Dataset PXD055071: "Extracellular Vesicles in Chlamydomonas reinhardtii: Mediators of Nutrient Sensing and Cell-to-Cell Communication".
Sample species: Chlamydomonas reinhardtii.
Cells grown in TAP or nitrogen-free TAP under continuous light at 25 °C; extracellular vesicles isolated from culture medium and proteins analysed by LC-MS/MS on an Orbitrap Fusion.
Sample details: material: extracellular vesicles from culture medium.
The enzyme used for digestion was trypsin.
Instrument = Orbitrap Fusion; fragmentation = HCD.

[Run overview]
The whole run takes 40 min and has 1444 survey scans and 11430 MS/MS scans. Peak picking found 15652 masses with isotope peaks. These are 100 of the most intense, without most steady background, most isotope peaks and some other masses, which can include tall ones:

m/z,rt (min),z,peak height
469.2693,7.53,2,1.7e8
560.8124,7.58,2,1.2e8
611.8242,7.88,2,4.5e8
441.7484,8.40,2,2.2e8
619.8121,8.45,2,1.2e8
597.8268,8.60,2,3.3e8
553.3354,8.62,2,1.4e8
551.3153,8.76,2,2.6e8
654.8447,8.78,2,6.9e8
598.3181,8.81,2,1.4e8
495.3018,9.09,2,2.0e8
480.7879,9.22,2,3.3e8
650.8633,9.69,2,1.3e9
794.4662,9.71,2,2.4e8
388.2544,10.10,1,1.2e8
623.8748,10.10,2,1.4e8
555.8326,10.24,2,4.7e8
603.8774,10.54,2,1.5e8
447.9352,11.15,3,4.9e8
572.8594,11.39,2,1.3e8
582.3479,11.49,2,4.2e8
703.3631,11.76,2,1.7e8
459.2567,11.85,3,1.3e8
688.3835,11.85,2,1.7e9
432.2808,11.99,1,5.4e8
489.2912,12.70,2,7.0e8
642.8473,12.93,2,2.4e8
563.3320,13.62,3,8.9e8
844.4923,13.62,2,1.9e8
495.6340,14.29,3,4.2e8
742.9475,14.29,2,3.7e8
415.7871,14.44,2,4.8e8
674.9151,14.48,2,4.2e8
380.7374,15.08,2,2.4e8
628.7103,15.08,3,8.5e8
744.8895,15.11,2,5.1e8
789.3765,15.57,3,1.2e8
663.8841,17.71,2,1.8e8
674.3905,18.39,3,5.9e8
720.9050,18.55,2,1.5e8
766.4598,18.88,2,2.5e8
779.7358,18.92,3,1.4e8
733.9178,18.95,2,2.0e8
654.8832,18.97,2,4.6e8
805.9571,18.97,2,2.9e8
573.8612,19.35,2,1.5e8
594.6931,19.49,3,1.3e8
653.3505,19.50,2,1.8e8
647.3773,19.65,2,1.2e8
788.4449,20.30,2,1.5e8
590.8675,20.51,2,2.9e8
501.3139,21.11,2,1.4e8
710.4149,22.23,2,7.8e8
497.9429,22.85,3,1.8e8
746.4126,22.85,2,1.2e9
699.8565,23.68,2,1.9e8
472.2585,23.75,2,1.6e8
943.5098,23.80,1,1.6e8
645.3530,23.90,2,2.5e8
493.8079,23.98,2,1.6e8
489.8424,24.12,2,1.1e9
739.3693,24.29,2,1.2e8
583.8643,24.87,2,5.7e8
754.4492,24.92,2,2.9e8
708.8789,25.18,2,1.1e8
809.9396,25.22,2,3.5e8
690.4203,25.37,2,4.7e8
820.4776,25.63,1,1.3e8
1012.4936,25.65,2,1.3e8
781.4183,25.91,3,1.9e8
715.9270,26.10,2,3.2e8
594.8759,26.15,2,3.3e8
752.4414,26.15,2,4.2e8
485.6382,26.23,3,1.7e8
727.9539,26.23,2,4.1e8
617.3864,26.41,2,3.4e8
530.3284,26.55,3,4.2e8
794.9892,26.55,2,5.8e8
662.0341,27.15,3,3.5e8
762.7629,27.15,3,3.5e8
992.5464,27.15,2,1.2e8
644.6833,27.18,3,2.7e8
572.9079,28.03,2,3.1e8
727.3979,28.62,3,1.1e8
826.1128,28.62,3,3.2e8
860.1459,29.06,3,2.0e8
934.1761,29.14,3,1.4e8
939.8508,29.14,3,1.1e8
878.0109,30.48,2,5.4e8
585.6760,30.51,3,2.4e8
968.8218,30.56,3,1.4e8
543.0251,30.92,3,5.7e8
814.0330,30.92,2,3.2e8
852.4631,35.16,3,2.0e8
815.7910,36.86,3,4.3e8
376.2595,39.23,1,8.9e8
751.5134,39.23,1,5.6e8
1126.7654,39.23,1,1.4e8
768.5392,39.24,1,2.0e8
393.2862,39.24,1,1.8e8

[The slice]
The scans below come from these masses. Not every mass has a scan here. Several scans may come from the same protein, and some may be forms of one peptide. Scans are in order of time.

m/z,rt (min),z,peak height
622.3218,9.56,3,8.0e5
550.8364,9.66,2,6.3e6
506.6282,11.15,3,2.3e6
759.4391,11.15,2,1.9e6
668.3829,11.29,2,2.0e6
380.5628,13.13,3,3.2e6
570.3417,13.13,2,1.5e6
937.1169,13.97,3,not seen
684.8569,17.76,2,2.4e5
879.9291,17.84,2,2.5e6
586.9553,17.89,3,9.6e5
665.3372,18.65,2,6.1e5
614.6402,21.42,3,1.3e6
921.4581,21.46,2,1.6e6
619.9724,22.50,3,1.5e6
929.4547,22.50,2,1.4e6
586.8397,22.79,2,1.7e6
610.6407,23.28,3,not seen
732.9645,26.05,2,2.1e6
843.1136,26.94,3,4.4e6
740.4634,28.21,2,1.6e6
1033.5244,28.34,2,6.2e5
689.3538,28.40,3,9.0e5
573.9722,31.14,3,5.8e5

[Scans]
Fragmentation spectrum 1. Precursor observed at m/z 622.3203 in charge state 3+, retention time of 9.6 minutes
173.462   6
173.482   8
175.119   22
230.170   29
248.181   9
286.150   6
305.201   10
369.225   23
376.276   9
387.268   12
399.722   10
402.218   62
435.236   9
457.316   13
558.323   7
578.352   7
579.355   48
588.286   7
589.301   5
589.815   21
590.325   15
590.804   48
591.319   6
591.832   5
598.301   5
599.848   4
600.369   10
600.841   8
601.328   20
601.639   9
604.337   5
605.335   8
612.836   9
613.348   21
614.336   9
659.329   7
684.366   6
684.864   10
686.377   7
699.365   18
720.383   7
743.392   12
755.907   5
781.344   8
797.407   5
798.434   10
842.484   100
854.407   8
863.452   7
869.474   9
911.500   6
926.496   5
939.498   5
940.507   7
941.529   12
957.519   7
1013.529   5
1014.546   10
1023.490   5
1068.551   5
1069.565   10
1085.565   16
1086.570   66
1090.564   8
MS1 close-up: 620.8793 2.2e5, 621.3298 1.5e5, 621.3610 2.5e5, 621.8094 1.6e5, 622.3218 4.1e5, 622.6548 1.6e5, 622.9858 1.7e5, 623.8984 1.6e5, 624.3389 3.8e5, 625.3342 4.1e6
Candidates, best first:
1. (+229.16)-GPSGGGGVAAAGGAAGGDPPR | 0.90
Source protein: Presenilin (CHLRE_02g078858v5, A0A2K3E0E4)
Marked peaks: y1 175.119, intact tag 230.170, y3 369.225, y6 598.301, b7 699.365, b8 798.434, y10 854.407, b9 869.474, b10 940.507

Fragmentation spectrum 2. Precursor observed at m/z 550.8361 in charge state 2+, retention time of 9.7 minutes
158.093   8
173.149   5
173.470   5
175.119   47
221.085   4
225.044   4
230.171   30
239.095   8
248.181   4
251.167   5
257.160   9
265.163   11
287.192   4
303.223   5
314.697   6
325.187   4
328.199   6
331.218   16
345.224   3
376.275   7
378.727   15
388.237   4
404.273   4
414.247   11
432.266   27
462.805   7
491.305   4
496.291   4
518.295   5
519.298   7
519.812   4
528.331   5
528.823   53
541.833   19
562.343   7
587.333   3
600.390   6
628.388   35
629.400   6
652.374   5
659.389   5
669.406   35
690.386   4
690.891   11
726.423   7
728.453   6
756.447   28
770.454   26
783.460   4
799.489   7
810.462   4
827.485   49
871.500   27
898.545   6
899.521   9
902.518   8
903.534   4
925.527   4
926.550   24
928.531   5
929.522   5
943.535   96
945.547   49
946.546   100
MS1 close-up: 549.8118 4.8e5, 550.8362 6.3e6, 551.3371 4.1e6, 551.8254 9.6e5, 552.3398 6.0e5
Candidates, best first:
1. (+229.16)-TTPVQAVR | 0.99
Source protein: Protein kinase domain-containing protein (CHLRE_06g310100v5, A0A2K3DRM4)
Marked peaks: y1-NH3 158.093, y1 175.119, intact tag 230.171, y2-NH3 257.160, a1 303.223, internal PVQ 325.187, y3-NH3 328.199, b1 331.218, y3 345.224, a2 404.273, b2 432.266, prec-H2O++ 541.833, a4 600.390, b4 628.388, y6-NH3 652.374, y6 669.406, a5 728.453, b5 756.447, y7 770.454, a6 799.489, b6-NH3 810.462, b6 827.485, b7 926.550

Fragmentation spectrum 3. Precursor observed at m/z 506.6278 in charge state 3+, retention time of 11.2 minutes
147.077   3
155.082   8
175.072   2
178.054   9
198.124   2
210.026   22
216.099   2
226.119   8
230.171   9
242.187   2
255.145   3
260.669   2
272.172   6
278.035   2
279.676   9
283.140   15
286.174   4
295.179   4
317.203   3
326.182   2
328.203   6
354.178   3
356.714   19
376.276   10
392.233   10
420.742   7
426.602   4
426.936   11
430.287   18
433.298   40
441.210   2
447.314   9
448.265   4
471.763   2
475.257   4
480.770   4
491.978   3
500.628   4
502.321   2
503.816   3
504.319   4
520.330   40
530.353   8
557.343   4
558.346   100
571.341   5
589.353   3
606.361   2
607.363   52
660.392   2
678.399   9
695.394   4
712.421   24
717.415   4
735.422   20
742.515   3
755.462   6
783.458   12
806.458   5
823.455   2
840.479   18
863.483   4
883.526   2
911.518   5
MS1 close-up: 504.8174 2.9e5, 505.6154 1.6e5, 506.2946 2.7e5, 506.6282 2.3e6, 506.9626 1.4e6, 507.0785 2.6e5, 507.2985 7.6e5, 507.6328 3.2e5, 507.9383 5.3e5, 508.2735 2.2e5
Candidates, best first:
1. (+229.16)-SLQPGAGASSGK(+229.16) | 0.99
Source protein: Presenilin (CHLRE_02g078858v5, A0A2K3E0E4)
Marked peaks: internal SS-CO 147.077, internal PG 155.082, internal SS 175.072, internal QP-CO 198.124, internal GAS 216.099, internal QP 226.119, intact tag 230.171, y3++ 260.669, internal QPG 283.140, y4-H2O++ 295.179, b1 317.203, internal QPGA 354.178, y1 376.276, b2 430.287, y2 433.298, internal PGAGAS 441.210, y9-H2O++ 471.763, y9++ 480.770, prec-H2O+++ 500.628, y3-H2O 502.321, y3 520.330, a3 530.353, b3 558.346, y4-H2O 589.353, y4 607.363, y5-H2O 660.392, y5 678.399, b5-NH3 695.394, b5 712.421, y6-H2O 717.415, y6 735.422, a6 755.462, b6 783.458, y7 806.458, b7-NH3 823.455, b7 840.479, y8 863.483, a8 883.526, b8 911.518

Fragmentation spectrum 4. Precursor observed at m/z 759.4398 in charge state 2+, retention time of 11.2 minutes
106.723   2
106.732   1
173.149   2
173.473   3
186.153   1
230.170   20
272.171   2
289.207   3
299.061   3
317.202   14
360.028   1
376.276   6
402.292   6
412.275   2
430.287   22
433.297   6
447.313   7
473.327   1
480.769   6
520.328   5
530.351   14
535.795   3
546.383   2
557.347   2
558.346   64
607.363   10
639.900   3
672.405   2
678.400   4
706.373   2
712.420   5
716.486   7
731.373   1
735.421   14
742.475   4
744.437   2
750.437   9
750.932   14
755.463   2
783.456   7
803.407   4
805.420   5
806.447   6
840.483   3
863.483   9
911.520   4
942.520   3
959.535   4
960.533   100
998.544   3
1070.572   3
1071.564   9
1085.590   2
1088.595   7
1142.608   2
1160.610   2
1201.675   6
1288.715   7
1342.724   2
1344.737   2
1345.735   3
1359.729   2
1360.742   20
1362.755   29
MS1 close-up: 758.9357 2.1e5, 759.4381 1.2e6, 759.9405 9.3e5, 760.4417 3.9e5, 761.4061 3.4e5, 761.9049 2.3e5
Same neutral mass as scan 3, in a different charge state and at about the same time. The peaks in common include scan 3's y1, y2, y3, y4, y5, y6, y8 and y9++.
Candidates, best first:
1. (+229.16)-SLQPGAGASSGK(+229.16) | 0.99
Source protein: Presenilin (CHLRE_02g078858v5, A0A2K3E0E4)
Marked peaks: intact tag 230.170, a1 289.207, b1 317.202, y1 376.276, a2 402.292, b2-H2O 412.275, b2 430.287, y2 433.297, y9++ 480.769, y3 520.328, a3 530.351, y10-H2O++ 535.795, b3 558.346, y4 607.363, y5 678.400, b5 712.420, y6 735.421, prec-H2O++ 750.437, prec-NH3++ 750.932, a6 755.463, b6 783.456, b7 840.483, y8 863.483, b8 911.520, y9-H2O 942.520, y9 960.533, b9 998.544, y10-H2O 1070.572, y10-NH3 1071.564, b10 1085.590, y10 1088.595, b11 1142.608, y11 1201.675

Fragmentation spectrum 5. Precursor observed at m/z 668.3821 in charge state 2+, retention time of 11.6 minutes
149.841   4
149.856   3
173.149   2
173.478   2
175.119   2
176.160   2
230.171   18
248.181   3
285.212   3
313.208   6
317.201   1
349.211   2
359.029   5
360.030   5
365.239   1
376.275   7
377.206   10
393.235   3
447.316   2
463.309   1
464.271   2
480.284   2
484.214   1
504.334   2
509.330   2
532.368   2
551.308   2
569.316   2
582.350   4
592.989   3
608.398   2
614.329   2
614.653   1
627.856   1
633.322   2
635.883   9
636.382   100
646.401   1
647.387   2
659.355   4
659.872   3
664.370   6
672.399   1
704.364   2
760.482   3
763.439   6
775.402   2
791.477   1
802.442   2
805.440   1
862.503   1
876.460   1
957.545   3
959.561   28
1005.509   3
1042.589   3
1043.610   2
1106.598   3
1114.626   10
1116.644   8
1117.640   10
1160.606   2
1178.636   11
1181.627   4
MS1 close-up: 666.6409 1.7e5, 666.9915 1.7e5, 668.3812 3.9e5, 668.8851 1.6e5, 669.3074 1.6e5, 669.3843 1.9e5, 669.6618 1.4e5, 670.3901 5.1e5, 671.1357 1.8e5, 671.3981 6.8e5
Candidates, best first:
1. (+229.16)-M(+15.99)PVVC(+57.02)QK(+229.16) | 0.95
Source protein: Chitinase (CHLRE_01g002787v5, A0A2K3E4S5)
Marked peaks: intact tag 230.171, a1 349.211, y1 376.275, b1 377.206, y6++ 480.284, y2 504.334, b3-CH4SO 509.330, b4-CH4SO 608.398, prec-CH4SO++ 636.382, prec-NH3++ 659.872, y3 664.370, b4 672.399, y4 763.439, y5 862.503, y6 959.561

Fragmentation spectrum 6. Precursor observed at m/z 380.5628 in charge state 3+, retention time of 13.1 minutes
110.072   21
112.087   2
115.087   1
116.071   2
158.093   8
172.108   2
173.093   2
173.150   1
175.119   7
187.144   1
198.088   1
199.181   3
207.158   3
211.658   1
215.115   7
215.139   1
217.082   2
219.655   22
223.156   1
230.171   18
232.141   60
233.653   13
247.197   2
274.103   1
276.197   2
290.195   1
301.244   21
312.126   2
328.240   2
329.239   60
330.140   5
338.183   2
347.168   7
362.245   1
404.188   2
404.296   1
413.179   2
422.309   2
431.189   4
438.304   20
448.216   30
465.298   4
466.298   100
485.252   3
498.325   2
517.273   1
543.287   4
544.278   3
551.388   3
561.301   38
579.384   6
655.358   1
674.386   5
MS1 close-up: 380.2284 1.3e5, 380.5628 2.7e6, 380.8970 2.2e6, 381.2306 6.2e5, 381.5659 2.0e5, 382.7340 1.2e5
Candidates, best first:
1. (+229.16)-VHILTDGR | 0.99
Source protein: phosphoglycerate mutase (2,3-diphosphoglycerate-independent) (CHLRE_06g272050v5, A8HVU5)
Marked peaks: imm H 110.072, imm R-NH3 112.087, y1-NH3 158.093, y1 175.119, internal LT-CO 187.144, y2-NH3 215.115, internal LT 215.139, internal TD 217.082, intact tag 230.171, y2 232.141, b2++ 233.653, internal TDG 274.103, b3++ 290.195, a1 301.244, b1 329.239, y3-NH3 330.140, y3 347.168, y4-NH3 431.189, a2 438.304, y4 448.216, b2 466.298, y5-H2O 543.287, y5-NH3 544.278, a3 551.388, y5 561.301, b3 579.384, y6 674.386

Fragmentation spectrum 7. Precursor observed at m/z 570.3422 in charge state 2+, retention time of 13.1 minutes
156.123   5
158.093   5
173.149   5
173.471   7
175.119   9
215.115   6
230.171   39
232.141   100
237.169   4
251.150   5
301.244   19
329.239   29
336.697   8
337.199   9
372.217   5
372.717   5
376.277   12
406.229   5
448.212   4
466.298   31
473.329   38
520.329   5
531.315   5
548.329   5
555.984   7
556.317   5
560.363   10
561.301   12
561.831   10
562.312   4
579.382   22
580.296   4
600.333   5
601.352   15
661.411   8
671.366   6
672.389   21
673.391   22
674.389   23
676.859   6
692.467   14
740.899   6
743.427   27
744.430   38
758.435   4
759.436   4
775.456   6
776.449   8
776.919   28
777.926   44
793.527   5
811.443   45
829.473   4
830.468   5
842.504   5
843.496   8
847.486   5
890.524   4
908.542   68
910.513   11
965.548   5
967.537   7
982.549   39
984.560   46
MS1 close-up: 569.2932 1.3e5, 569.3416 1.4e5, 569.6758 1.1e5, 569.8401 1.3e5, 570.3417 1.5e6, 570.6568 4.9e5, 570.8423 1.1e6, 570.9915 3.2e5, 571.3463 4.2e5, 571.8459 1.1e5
Same neutral mass as scan 6, in a different charge state and at about the same time. The peaks in common include that scan's b1, b2, b3, y1, y2, y4, y5 and y6.
Candidates, best first:
1. (+229.16)-VHILTDGR | 0.99
Source protein: phosphoglycerate mutase (2,3-diphosphoglycerate-independent) (CHLRE_06g272050v5, A8HVU5)
Marked peaks: y1-NH3 158.093, y1 175.119, y2-NH3 215.115, intact tag 230.171, y2 232.141, internal HI 251.150, a1 301.244, b1 329.239, y7++ 406.229, y4 448.212, b2 466.298, y5 561.301, prec-NH3++ 561.831, b3 579.382, y6 674.389, b4 692.467, y7 811.443, b6-H2O 890.524, b6 908.542

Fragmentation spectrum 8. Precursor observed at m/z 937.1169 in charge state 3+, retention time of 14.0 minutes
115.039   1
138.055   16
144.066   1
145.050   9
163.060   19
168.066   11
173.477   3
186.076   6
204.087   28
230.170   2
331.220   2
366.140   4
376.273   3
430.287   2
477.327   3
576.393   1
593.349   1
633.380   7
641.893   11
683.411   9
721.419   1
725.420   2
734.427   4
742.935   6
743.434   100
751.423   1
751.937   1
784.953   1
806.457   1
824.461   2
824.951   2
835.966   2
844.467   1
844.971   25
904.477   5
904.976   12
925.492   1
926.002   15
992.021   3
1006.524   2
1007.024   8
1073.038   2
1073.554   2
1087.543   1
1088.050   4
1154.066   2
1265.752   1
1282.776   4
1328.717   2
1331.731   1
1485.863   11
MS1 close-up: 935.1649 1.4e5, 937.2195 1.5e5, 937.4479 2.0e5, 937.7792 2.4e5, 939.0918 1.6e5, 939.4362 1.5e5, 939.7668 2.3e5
Candidates, best first: no peptide assigned

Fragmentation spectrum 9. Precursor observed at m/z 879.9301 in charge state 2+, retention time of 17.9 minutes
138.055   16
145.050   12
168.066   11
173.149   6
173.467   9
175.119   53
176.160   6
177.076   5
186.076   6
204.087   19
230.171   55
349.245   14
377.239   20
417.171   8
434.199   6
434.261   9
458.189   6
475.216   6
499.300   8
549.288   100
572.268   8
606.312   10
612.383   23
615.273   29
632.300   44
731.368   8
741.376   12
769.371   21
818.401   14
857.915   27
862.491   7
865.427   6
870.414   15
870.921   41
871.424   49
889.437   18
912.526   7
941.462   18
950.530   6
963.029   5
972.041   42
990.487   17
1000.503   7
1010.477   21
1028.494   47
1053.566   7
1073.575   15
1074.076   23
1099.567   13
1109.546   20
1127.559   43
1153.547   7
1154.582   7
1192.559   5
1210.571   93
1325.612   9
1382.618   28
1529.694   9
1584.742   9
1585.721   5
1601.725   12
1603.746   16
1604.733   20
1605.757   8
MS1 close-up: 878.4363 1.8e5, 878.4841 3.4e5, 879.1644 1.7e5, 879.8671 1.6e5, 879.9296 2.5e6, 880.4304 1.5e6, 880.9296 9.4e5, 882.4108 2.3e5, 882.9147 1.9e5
Candidates, best first:
1. (+229.16)-FGDGYTASVPTSGDR | 0.99
Source protein: Chitinase (CHLRE_01g002787v5, A0A2K3E4S5)
Marked peaks: y1 175.119, intact tag 230.171, a1 349.245, b1 377.239, y4-NH3 417.171, y4 434.199, b2 434.261, internal PTSGD 458.189, b3 549.288, b4 606.312, y6-NH3 615.273, y6 632.300, y7 731.368, a5 741.376, b5 769.371, y8 818.401, b6 870.414, prec-H2O++ 870.921, prec-NH3++ 871.424, y9 889.437, b7 941.462, y10 990.487, b8-H2O 1010.477, b8 1028.494, a9 1099.567, b9-H2O 1109.546, b9 1127.559, y11 1153.547, y12-H2O 1192.559, y12 1210.571, y14 1382.618, b14 1584.742

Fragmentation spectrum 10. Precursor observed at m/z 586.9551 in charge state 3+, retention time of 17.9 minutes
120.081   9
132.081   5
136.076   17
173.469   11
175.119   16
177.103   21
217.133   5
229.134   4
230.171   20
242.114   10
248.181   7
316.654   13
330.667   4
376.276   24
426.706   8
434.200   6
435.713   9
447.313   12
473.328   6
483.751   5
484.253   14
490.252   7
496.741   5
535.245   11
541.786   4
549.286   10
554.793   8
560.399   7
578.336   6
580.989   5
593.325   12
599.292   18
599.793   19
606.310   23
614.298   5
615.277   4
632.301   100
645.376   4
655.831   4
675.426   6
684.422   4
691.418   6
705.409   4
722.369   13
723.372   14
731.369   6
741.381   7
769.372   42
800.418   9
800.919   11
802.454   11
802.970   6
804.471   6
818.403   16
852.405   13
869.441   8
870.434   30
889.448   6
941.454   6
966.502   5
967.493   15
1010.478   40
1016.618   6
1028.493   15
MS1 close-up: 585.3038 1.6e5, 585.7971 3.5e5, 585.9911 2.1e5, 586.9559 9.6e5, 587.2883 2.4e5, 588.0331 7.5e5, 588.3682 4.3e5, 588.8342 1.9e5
The same neutral mass as scan 9, at another charge and at about the same time. Shared peaks include that scan's b7, b8, y1, y4, y6, y7, y8 and y9.
Candidates, best first:
1. (+229.16)-FGDGYTASVPTSGDR | 0.99
Source protein: Chitinase (CHLRE_01g002787v5, A0A2K3E4S5)
Marked peaks: imm F 120.081, imm Y 136.076, y1 175.119, intact tag 230.171, y6++ 316.654, y4 434.200, y5 535.245, b3 549.286, b4 606.310, y6-H2O 614.298, y6-NH3 615.277, y6 632.301, y7 731.369, a5 741.381, b5 769.372, y8 818.403, b6-H2O 852.405, y9 889.448, b7 941.454, b8-H2O 1010.478, b8 1028.493

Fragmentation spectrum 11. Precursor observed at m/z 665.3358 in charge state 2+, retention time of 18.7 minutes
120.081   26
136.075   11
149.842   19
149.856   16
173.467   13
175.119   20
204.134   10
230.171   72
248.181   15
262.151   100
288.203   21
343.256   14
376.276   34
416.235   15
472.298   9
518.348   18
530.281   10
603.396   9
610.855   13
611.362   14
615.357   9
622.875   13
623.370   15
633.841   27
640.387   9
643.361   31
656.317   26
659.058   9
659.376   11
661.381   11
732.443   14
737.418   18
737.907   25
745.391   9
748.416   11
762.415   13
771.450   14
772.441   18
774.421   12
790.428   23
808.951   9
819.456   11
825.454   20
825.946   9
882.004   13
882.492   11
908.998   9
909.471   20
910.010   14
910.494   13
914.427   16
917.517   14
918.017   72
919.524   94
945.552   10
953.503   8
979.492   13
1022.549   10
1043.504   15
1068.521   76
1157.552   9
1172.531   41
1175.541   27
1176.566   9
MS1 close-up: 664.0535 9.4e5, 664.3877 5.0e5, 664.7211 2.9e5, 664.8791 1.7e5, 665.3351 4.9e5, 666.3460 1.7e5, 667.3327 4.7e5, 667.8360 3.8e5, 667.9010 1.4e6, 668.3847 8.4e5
Candidates, best first:
1. (+229.16)-ADNLFYDSR | 0.99
Source protein: O-fucosyltransferase family protein (CHLRE_18g749047v5, A0A2K3CNJ2)
Marked peaks: imm F 120.081, imm Y 136.075, y1 175.119, intact tag 230.171, y2 262.151, b2 416.235, b3 530.281, b4 643.361, b5 790.428, b7 1068.521

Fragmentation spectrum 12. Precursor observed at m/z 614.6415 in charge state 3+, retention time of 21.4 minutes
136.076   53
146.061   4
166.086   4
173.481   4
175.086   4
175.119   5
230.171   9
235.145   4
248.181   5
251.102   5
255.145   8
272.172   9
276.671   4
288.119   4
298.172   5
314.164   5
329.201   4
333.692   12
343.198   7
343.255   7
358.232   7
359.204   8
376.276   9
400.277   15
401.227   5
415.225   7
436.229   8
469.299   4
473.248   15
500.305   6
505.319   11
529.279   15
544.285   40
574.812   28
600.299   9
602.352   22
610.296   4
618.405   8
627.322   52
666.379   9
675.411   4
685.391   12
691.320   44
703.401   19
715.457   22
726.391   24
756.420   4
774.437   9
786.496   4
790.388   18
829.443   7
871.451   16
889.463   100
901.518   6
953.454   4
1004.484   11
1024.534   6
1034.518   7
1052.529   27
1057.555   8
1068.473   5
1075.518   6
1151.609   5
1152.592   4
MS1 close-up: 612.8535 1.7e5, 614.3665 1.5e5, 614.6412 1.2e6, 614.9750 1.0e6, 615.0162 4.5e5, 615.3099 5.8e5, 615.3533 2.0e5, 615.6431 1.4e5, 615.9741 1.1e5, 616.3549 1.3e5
Candidates, best first:
1. (+229.16)-LGW(+15.99)TADYVM(+15.99)ANSPR | 0.90
Source protein: Pherophorin domain-containing protein (CHLRE_09g396100v5, A0A2K3DD77)
Marked peaks: imm Y 136.076, y1 175.119, intact tag 230.171, y2-NH3 255.145, y2 272.172, internal TAD 288.119, b1 343.255, y3 359.204, b2 400.277, y4 473.248, y5 544.285, b3 602.352, y6-CH4SO 627.322, b4-H2O 685.391, y6 691.320, b4 703.401, y7-CH4SO 726.391, b5-H2O 756.420, b5 774.437, y7 790.388, b6-H2O 871.451, b6 889.463, y8 953.454, y9-CH4SO 1004.484, a7 1024.534, b7-H2O 1034.518, b7 1052.529, y9 1068.473, y10-CH4SO 1075.518

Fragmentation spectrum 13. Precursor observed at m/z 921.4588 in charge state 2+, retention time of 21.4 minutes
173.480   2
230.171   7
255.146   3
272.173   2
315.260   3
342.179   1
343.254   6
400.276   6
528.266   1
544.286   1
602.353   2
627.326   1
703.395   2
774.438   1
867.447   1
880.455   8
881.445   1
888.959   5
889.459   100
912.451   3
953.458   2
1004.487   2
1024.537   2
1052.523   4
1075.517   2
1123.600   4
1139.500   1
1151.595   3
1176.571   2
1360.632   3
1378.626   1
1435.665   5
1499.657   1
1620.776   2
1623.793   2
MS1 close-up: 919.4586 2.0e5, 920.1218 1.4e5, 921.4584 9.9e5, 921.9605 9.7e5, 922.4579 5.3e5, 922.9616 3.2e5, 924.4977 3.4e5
Same neutral mass as scan 12, in a different charge state and at about the same time. Shared peaks include that scan's b3, b4, b5, b6, b7, y2, y5 and y8.
Candidates, best first:
1. (+229.16)-LGW(+15.99)TADYVM(+15.99)ANSPR | 0.90
Source protein: Pherophorin domain-containing protein (CHLRE_09g396100v5, A0A2K3DD77)
Marked peaks: intact tag 230.171, y2-NH3 255.146, y2 272.173, a1 315.260, y3-NH3 342.179, b1 343.254, b2 400.276, y5 544.286, b3 602.353, y6-CH4SO 627.326, b4 703.395, b5 774.438, b6 889.459, prec-H2O++ 912.451, y8 953.458, y9-CH4SO 1004.487, a7 1024.537, b7 1052.523, y10-CH4SO 1075.517, a8 1123.600, y10 1139.500, b8 1151.595, y11-CH4SO 1176.571, y13-CH4SO 1435.665, y13 1499.657

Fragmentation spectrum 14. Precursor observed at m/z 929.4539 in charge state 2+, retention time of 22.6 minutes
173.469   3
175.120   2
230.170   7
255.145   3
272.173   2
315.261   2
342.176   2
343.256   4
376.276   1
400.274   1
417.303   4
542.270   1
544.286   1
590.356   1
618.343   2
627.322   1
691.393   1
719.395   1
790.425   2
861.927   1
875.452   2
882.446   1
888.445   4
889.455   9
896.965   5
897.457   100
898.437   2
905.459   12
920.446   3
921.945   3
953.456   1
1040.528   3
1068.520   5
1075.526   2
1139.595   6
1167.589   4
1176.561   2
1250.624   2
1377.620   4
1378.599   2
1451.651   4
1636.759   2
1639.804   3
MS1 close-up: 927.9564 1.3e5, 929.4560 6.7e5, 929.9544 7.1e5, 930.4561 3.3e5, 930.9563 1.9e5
Relative to scan 13, the neutral mass is about 15.99 Da heavier. The peaks in common include that scan's b1, b2, y2, y5 and y8. Moved by the same mass: scan 13's b3 to 618.343, b4 to 719.395, b5 to 790.425, b6 to 905.459, b7 to 1068.520.
Candidates, best first:
1. (+229.16)-LGW(+31.99)TADYVM(+15.99)ANSPR | 0.90
Source protein: Pherophorin domain-containing protein (CHLRE_09g396100v5, A0A2K3DD77)
Marked peaks: y1 175.120, intact tag 230.170, y2-NH3 255.145, y2 272.173, a1 315.261, y3-NH3 342.176, b1 343.256, b2 400.274, y5 544.286, a3 590.356, b3 618.343, y6-CH4SO 627.322, b4 719.395, b5 790.425, y8-CH4SO 889.455, prec-CH4SO++ 897.457, b6 905.459, prec-H2O++ 920.446, y8 953.456, a7 1040.528, b7 1068.520, y10-CH4SO 1075.526, a8 1139.595, b8 1167.589, y11-CH4SO 1176.561, b9-CH4SO 1250.624, y13-CH4SO 1451.651

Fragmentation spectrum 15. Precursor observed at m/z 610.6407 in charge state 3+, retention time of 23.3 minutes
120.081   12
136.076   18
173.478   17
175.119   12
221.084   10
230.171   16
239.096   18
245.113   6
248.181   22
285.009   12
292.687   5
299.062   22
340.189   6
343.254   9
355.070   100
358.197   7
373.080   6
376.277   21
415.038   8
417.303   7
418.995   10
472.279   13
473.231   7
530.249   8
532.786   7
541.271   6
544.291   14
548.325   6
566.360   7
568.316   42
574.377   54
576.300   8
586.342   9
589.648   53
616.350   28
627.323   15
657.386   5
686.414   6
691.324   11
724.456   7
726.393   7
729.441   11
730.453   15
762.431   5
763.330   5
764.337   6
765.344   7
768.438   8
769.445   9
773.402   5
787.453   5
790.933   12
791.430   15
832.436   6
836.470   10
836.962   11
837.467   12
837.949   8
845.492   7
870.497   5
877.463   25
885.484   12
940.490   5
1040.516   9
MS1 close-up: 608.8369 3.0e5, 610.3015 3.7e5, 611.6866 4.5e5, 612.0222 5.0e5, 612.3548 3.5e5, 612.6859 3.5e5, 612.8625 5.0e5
Candidates, best first:
1. (+229.16)-LGW(+3.99)TADYVM(+15.99)ANSPR | 0.35
Source protein: Pherophorin domain-containing protein (CHLRE_09g396100v5, A0A2K3DD77), if the peptide is right
Marked peaks: imm Y 136.076, y1 175.119, intact tag 230.171, b1 343.254, y5 544.291, y6-CH4SO 627.323, y6 691.324, y7-CH4SO 726.393, b5 762.431, b6 877.463, b7 1040.516

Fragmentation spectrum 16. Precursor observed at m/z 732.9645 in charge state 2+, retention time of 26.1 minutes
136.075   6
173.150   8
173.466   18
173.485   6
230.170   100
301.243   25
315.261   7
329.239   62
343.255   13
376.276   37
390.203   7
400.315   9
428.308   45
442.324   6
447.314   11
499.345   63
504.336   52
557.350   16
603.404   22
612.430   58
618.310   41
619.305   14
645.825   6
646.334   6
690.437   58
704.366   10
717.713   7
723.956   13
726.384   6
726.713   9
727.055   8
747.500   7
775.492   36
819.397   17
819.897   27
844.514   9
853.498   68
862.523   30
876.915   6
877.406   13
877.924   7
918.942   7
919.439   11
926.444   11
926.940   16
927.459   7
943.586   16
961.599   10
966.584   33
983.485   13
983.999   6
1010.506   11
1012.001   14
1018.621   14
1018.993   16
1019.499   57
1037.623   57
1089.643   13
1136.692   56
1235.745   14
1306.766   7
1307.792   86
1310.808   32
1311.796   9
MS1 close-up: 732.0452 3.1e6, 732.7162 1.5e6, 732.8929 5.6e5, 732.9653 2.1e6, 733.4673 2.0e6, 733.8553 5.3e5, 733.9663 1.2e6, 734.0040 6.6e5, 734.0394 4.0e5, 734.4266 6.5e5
Candidates, best first:
1. (+229.16)-VVALYSVGAK(+229.16) | 0.99
Source protein: Pherophorin domain-containing protein (CHLRE_09g396100v5, A0A2K3DD77)
Marked peaks: imm Y 136.075, intact tag 230.170, a1 301.243, b1 329.239, y1 376.276, a2 400.315, b2 428.308, y2 447.314, b3 499.345, y3 504.336, y4 603.404, b4 612.430, y5 690.437, prec-H2O++ 723.956, a5 747.500, b5 775.492, b6-H2O 844.514, y6 853.498, b6 862.523, b7-H2O 943.586, b7 961.599, y7 966.584, b8 1018.621, y8 1037.623, b9 1089.643, y9 1136.692

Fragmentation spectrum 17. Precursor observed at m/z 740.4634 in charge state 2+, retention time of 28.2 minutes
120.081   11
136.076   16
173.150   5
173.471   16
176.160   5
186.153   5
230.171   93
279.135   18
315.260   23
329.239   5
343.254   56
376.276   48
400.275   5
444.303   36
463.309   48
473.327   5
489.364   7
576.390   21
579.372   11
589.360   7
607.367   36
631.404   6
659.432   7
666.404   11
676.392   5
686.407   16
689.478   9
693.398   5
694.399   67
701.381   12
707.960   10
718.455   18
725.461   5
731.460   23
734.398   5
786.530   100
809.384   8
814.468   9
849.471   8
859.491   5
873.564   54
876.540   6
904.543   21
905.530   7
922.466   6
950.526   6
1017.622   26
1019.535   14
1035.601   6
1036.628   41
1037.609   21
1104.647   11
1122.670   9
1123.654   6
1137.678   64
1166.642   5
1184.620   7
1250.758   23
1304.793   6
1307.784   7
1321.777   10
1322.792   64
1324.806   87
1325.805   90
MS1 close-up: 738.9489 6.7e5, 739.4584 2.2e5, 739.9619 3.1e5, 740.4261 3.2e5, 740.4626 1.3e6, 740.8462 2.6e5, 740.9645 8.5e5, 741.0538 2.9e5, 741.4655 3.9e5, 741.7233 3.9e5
Candidates, best first:
1. (+229.16)-LTYSPLLSK(+229.16) | 0.99
Source protein: Chitinase (CHLRE_01g002787v5, A0A2K3E4S5)
Marked peaks: imm Y 136.076, intact tag 230.171, a1 315.260, b1 343.254, y1 376.276, b2 444.303, y2 463.309, y3 576.390, a3 579.372, b3-H2O 589.360, b3 607.367, a4 666.404, b4-H2O 676.392, y4 689.478, b4 694.399, prec-H2O++ 731.460, y5 786.530, y6 873.564, a6 876.540, b6 904.543, b7 1017.622, y7 1036.628, b8 1104.647, y8 1137.678

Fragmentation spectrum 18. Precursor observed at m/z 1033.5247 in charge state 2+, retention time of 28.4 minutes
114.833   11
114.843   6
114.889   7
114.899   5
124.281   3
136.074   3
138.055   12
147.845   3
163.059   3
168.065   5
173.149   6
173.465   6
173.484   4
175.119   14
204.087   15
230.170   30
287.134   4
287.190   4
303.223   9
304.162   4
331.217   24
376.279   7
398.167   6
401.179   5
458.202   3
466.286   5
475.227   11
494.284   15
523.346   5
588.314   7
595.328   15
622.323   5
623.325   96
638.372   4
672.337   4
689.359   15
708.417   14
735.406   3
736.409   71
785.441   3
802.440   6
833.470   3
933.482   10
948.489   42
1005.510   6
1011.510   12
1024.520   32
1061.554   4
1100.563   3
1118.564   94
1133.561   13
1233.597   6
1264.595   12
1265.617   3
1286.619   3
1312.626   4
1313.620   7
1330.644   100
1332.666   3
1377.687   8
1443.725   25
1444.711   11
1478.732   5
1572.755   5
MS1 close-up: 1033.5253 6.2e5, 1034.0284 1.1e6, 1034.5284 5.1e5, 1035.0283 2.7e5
Candidates, best first:
1. (+229.16)-TYELPDGQMITIGNER | 0.99
Source protein: Actin (P53498)
Marked peaks: imm Y 136.074, y1 175.119, intact tag 230.170, y2-NH3 287.134, a1 303.223, y2 304.162, b1 331.217, internal PDGQ 398.167, y3-NH3 401.179, y4-NH3 458.202, a2 466.286, y4 475.227, b2 494.284, y5 588.314, a3 595.328, b3 623.325, y6-NH3 672.337, y6 689.359, a4 708.417, b4 736.409, y7 802.440, b5 833.470, y8 933.482, b6 948.489, b7 1005.510, prec-H2O++ 1024.520, y9 1061.554, y10-H2O 1100.563, y10 1118.564, b8 1133.561, y11 1233.597, b9 1264.595, y12-H2O 1312.626, y12-NH3 1313.620, y12 1330.644, b10 1377.687, y13 1443.725, b11 1478.732, y14 1572.755

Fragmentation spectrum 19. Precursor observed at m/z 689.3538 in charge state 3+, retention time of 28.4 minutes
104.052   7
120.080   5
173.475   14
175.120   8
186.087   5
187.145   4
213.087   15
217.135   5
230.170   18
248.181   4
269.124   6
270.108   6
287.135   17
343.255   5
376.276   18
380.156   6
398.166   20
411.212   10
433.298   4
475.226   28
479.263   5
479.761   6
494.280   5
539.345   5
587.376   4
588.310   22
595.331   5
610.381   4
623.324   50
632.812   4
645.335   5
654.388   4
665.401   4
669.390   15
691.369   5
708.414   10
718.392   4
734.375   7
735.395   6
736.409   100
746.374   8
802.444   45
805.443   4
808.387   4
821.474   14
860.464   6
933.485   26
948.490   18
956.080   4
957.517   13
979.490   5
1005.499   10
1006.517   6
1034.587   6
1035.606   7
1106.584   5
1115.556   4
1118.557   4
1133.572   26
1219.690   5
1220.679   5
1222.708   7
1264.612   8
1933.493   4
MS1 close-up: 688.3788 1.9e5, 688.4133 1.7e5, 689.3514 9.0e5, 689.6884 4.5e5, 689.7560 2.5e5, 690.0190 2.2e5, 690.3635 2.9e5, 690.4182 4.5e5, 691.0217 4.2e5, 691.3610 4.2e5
The same neutral mass as scan 18, in a different charge state and at about the same time. The peaks in common include that scan's b8, b9, y1, y4, y5, y7, y8 and y10.
Candidates, best first:
1. (+229.16)-TYELPDGQMITIGNER | 0.99
Source protein: Actin (P53498)
Marked peaks: imm M 104.052, y1 175.120, internal GQ 186.087, internal PD 213.087, intact tag 230.170, internal PDG 270.108, y2-NH3 287.135, internal PDGQ 398.166, y4 475.226, b2 494.280, y5 588.310, a3 595.331, b3 623.324, a4 708.414, b4-H2O 718.392, b4 736.409, y7 802.444, y8 933.485, b6 948.490, b8-H2O 1115.556, y10 1118.557, b8 1133.572, b9 1264.612

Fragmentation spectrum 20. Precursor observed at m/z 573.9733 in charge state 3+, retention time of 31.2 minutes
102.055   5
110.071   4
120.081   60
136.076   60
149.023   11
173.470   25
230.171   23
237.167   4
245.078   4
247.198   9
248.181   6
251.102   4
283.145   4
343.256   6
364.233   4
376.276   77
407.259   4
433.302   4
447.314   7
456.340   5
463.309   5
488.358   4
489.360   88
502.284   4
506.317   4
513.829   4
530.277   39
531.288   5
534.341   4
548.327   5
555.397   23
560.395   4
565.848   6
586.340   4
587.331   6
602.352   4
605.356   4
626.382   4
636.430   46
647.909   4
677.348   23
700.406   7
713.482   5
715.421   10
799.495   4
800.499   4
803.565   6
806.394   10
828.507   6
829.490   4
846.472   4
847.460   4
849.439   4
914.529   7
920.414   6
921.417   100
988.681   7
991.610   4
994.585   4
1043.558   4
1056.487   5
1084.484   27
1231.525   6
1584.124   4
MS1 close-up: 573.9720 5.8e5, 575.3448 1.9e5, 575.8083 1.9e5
Candidates, best first:
1. (+229.16)-GNEFEDYFLK(+229.16) | 0.99
Source protein: RNA helicase (CHLRE_04g223850v5, A8IT25)
Marked peaks: imm E 102.055, imm F 120.081, imm Y 136.076, intact tag 230.171, internal ED 245.078, y1 376.276, y2 489.360, a3 502.284, b3 530.277, y3 636.430, b4 677.348, y4 799.495, y4 13C 800.499, b5 806.394, y5 914.529, b6 921.417, y6 1043.558, a7 1056.487, b7 1084.484

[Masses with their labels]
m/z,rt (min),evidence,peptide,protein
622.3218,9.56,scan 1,(+229.16)-GPSGGGGVAAAGGAAGGDPPR,Presenilin (A0A2K3E0E4)
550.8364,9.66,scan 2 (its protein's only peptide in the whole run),(+229.16)-TTPVQAVR,Protein kinase domain-containing protein (A0A2K3DRM4) (rests on one peptide)
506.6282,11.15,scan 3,(+229.16)-SLQPGAGASSGK(+229.16),Presenilin (A0A2K3E0E4)
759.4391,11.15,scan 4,(+229.16)-SLQPGAGASSGK(+229.16),Presenilin (A0A2K3E0E4)
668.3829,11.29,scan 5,(+229.16)-M(+15.99)PVVC(+57.02)QK(+229.16),Chitinase (A0A2K3E4S5)
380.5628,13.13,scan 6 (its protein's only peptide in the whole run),(+229.16)-VHILTDGR,"phosphoglycerate mutase (2,3-diphosphoglycerate-independent) (A8HVU5) (rests on one peptide)"
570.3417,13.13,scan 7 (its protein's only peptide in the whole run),(+229.16)-VHILTDGR,"phosphoglycerate mutase (2,3-diphosphoglycerate-independent) (A8HVU5) (rests on one peptide)"
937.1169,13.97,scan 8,unknown,-
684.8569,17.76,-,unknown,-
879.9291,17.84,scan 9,(+229.16)-FGDGYTASVPTSGDR,Chitinase (A0A2K3E4S5)
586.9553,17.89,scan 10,(+229.16)-FGDGYTASVPTSGDR,Chitinase (A0A2K3E4S5)
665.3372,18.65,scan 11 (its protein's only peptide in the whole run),(+229.16)-ADNLFYDSR,O-fucosyltransferase family protein (A0A2K3CNJ2) (rests on one peptide)
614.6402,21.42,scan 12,(+229.16)-LGW(+15.99)TADYVM(+15.99)ANSPR,Pherophorin domain-containing protein (A0A2K3DD77)
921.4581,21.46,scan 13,(+229.16)-LGW(+15.99)TADYVM(+15.99)ANSPR,Pherophorin domain-containing protein (A0A2K3DD77)
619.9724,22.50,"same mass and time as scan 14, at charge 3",(+229.16)-LGW(+31.99)TADYVM(+15.99)ANSPR,Pherophorin domain-containing protein (A0A2K3DD77)
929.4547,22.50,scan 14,(+229.16)-LGW(+31.99)TADYVM(+15.99)ANSPR,Pherophorin domain-containing protein (A0A2K3DD77)
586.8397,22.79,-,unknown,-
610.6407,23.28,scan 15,(+229.16)-LGW(+3.99)TADYVM(+15.99)ANSPR (only a guess),"Pherophorin domain-containing protein (A0A2K3DD77), if the peptide is right"
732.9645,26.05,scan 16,(+229.16)-VVALYSVGAK(+229.16),Pherophorin domain-containing protein (A0A2K3DD77)
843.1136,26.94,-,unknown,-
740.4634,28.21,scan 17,(+229.16)-LTYSPLLSK(+229.16),Chitinase (A0A2K3E4S5)
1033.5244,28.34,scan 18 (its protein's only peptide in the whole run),(+229.16)-TYELPDGQMITIGNER,Actin (P53498) (rests on one peptide)
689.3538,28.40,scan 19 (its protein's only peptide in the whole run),(+229.16)-TYELPDGQMITIGNER,Actin (P53498) (rests on one peptide)
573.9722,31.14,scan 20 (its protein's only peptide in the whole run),(+229.16)-GNEFEDYFLK(+229.16),RNA helicase (A8IT25) (rests on one peptide)

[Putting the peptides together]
- Scans 1, 3 and 4: 2 peptides of Presenilin (CHLRE_02g078858v5, A0A2K3E0E4). These scans cover residues 515-526 and 535-555 of its 724 residues.
- Scans 5, 9, 10 and 17: 3 peptides of Chitinase (CHLRE_01g002787v5, A0A2K3E4S5). These scans cover residues 741-755, 1539-1545 and 2555-2563 of its 4346 residues.
- Scans 12, 13, 14 and 16: 2 peptides of Pherophorin domain-containing protein (CHLRE_09g396100v5, A0A2K3DD77). These scans cover residues 121-134 and 156-165 of its 175 residues. Scan 15 may belong here too.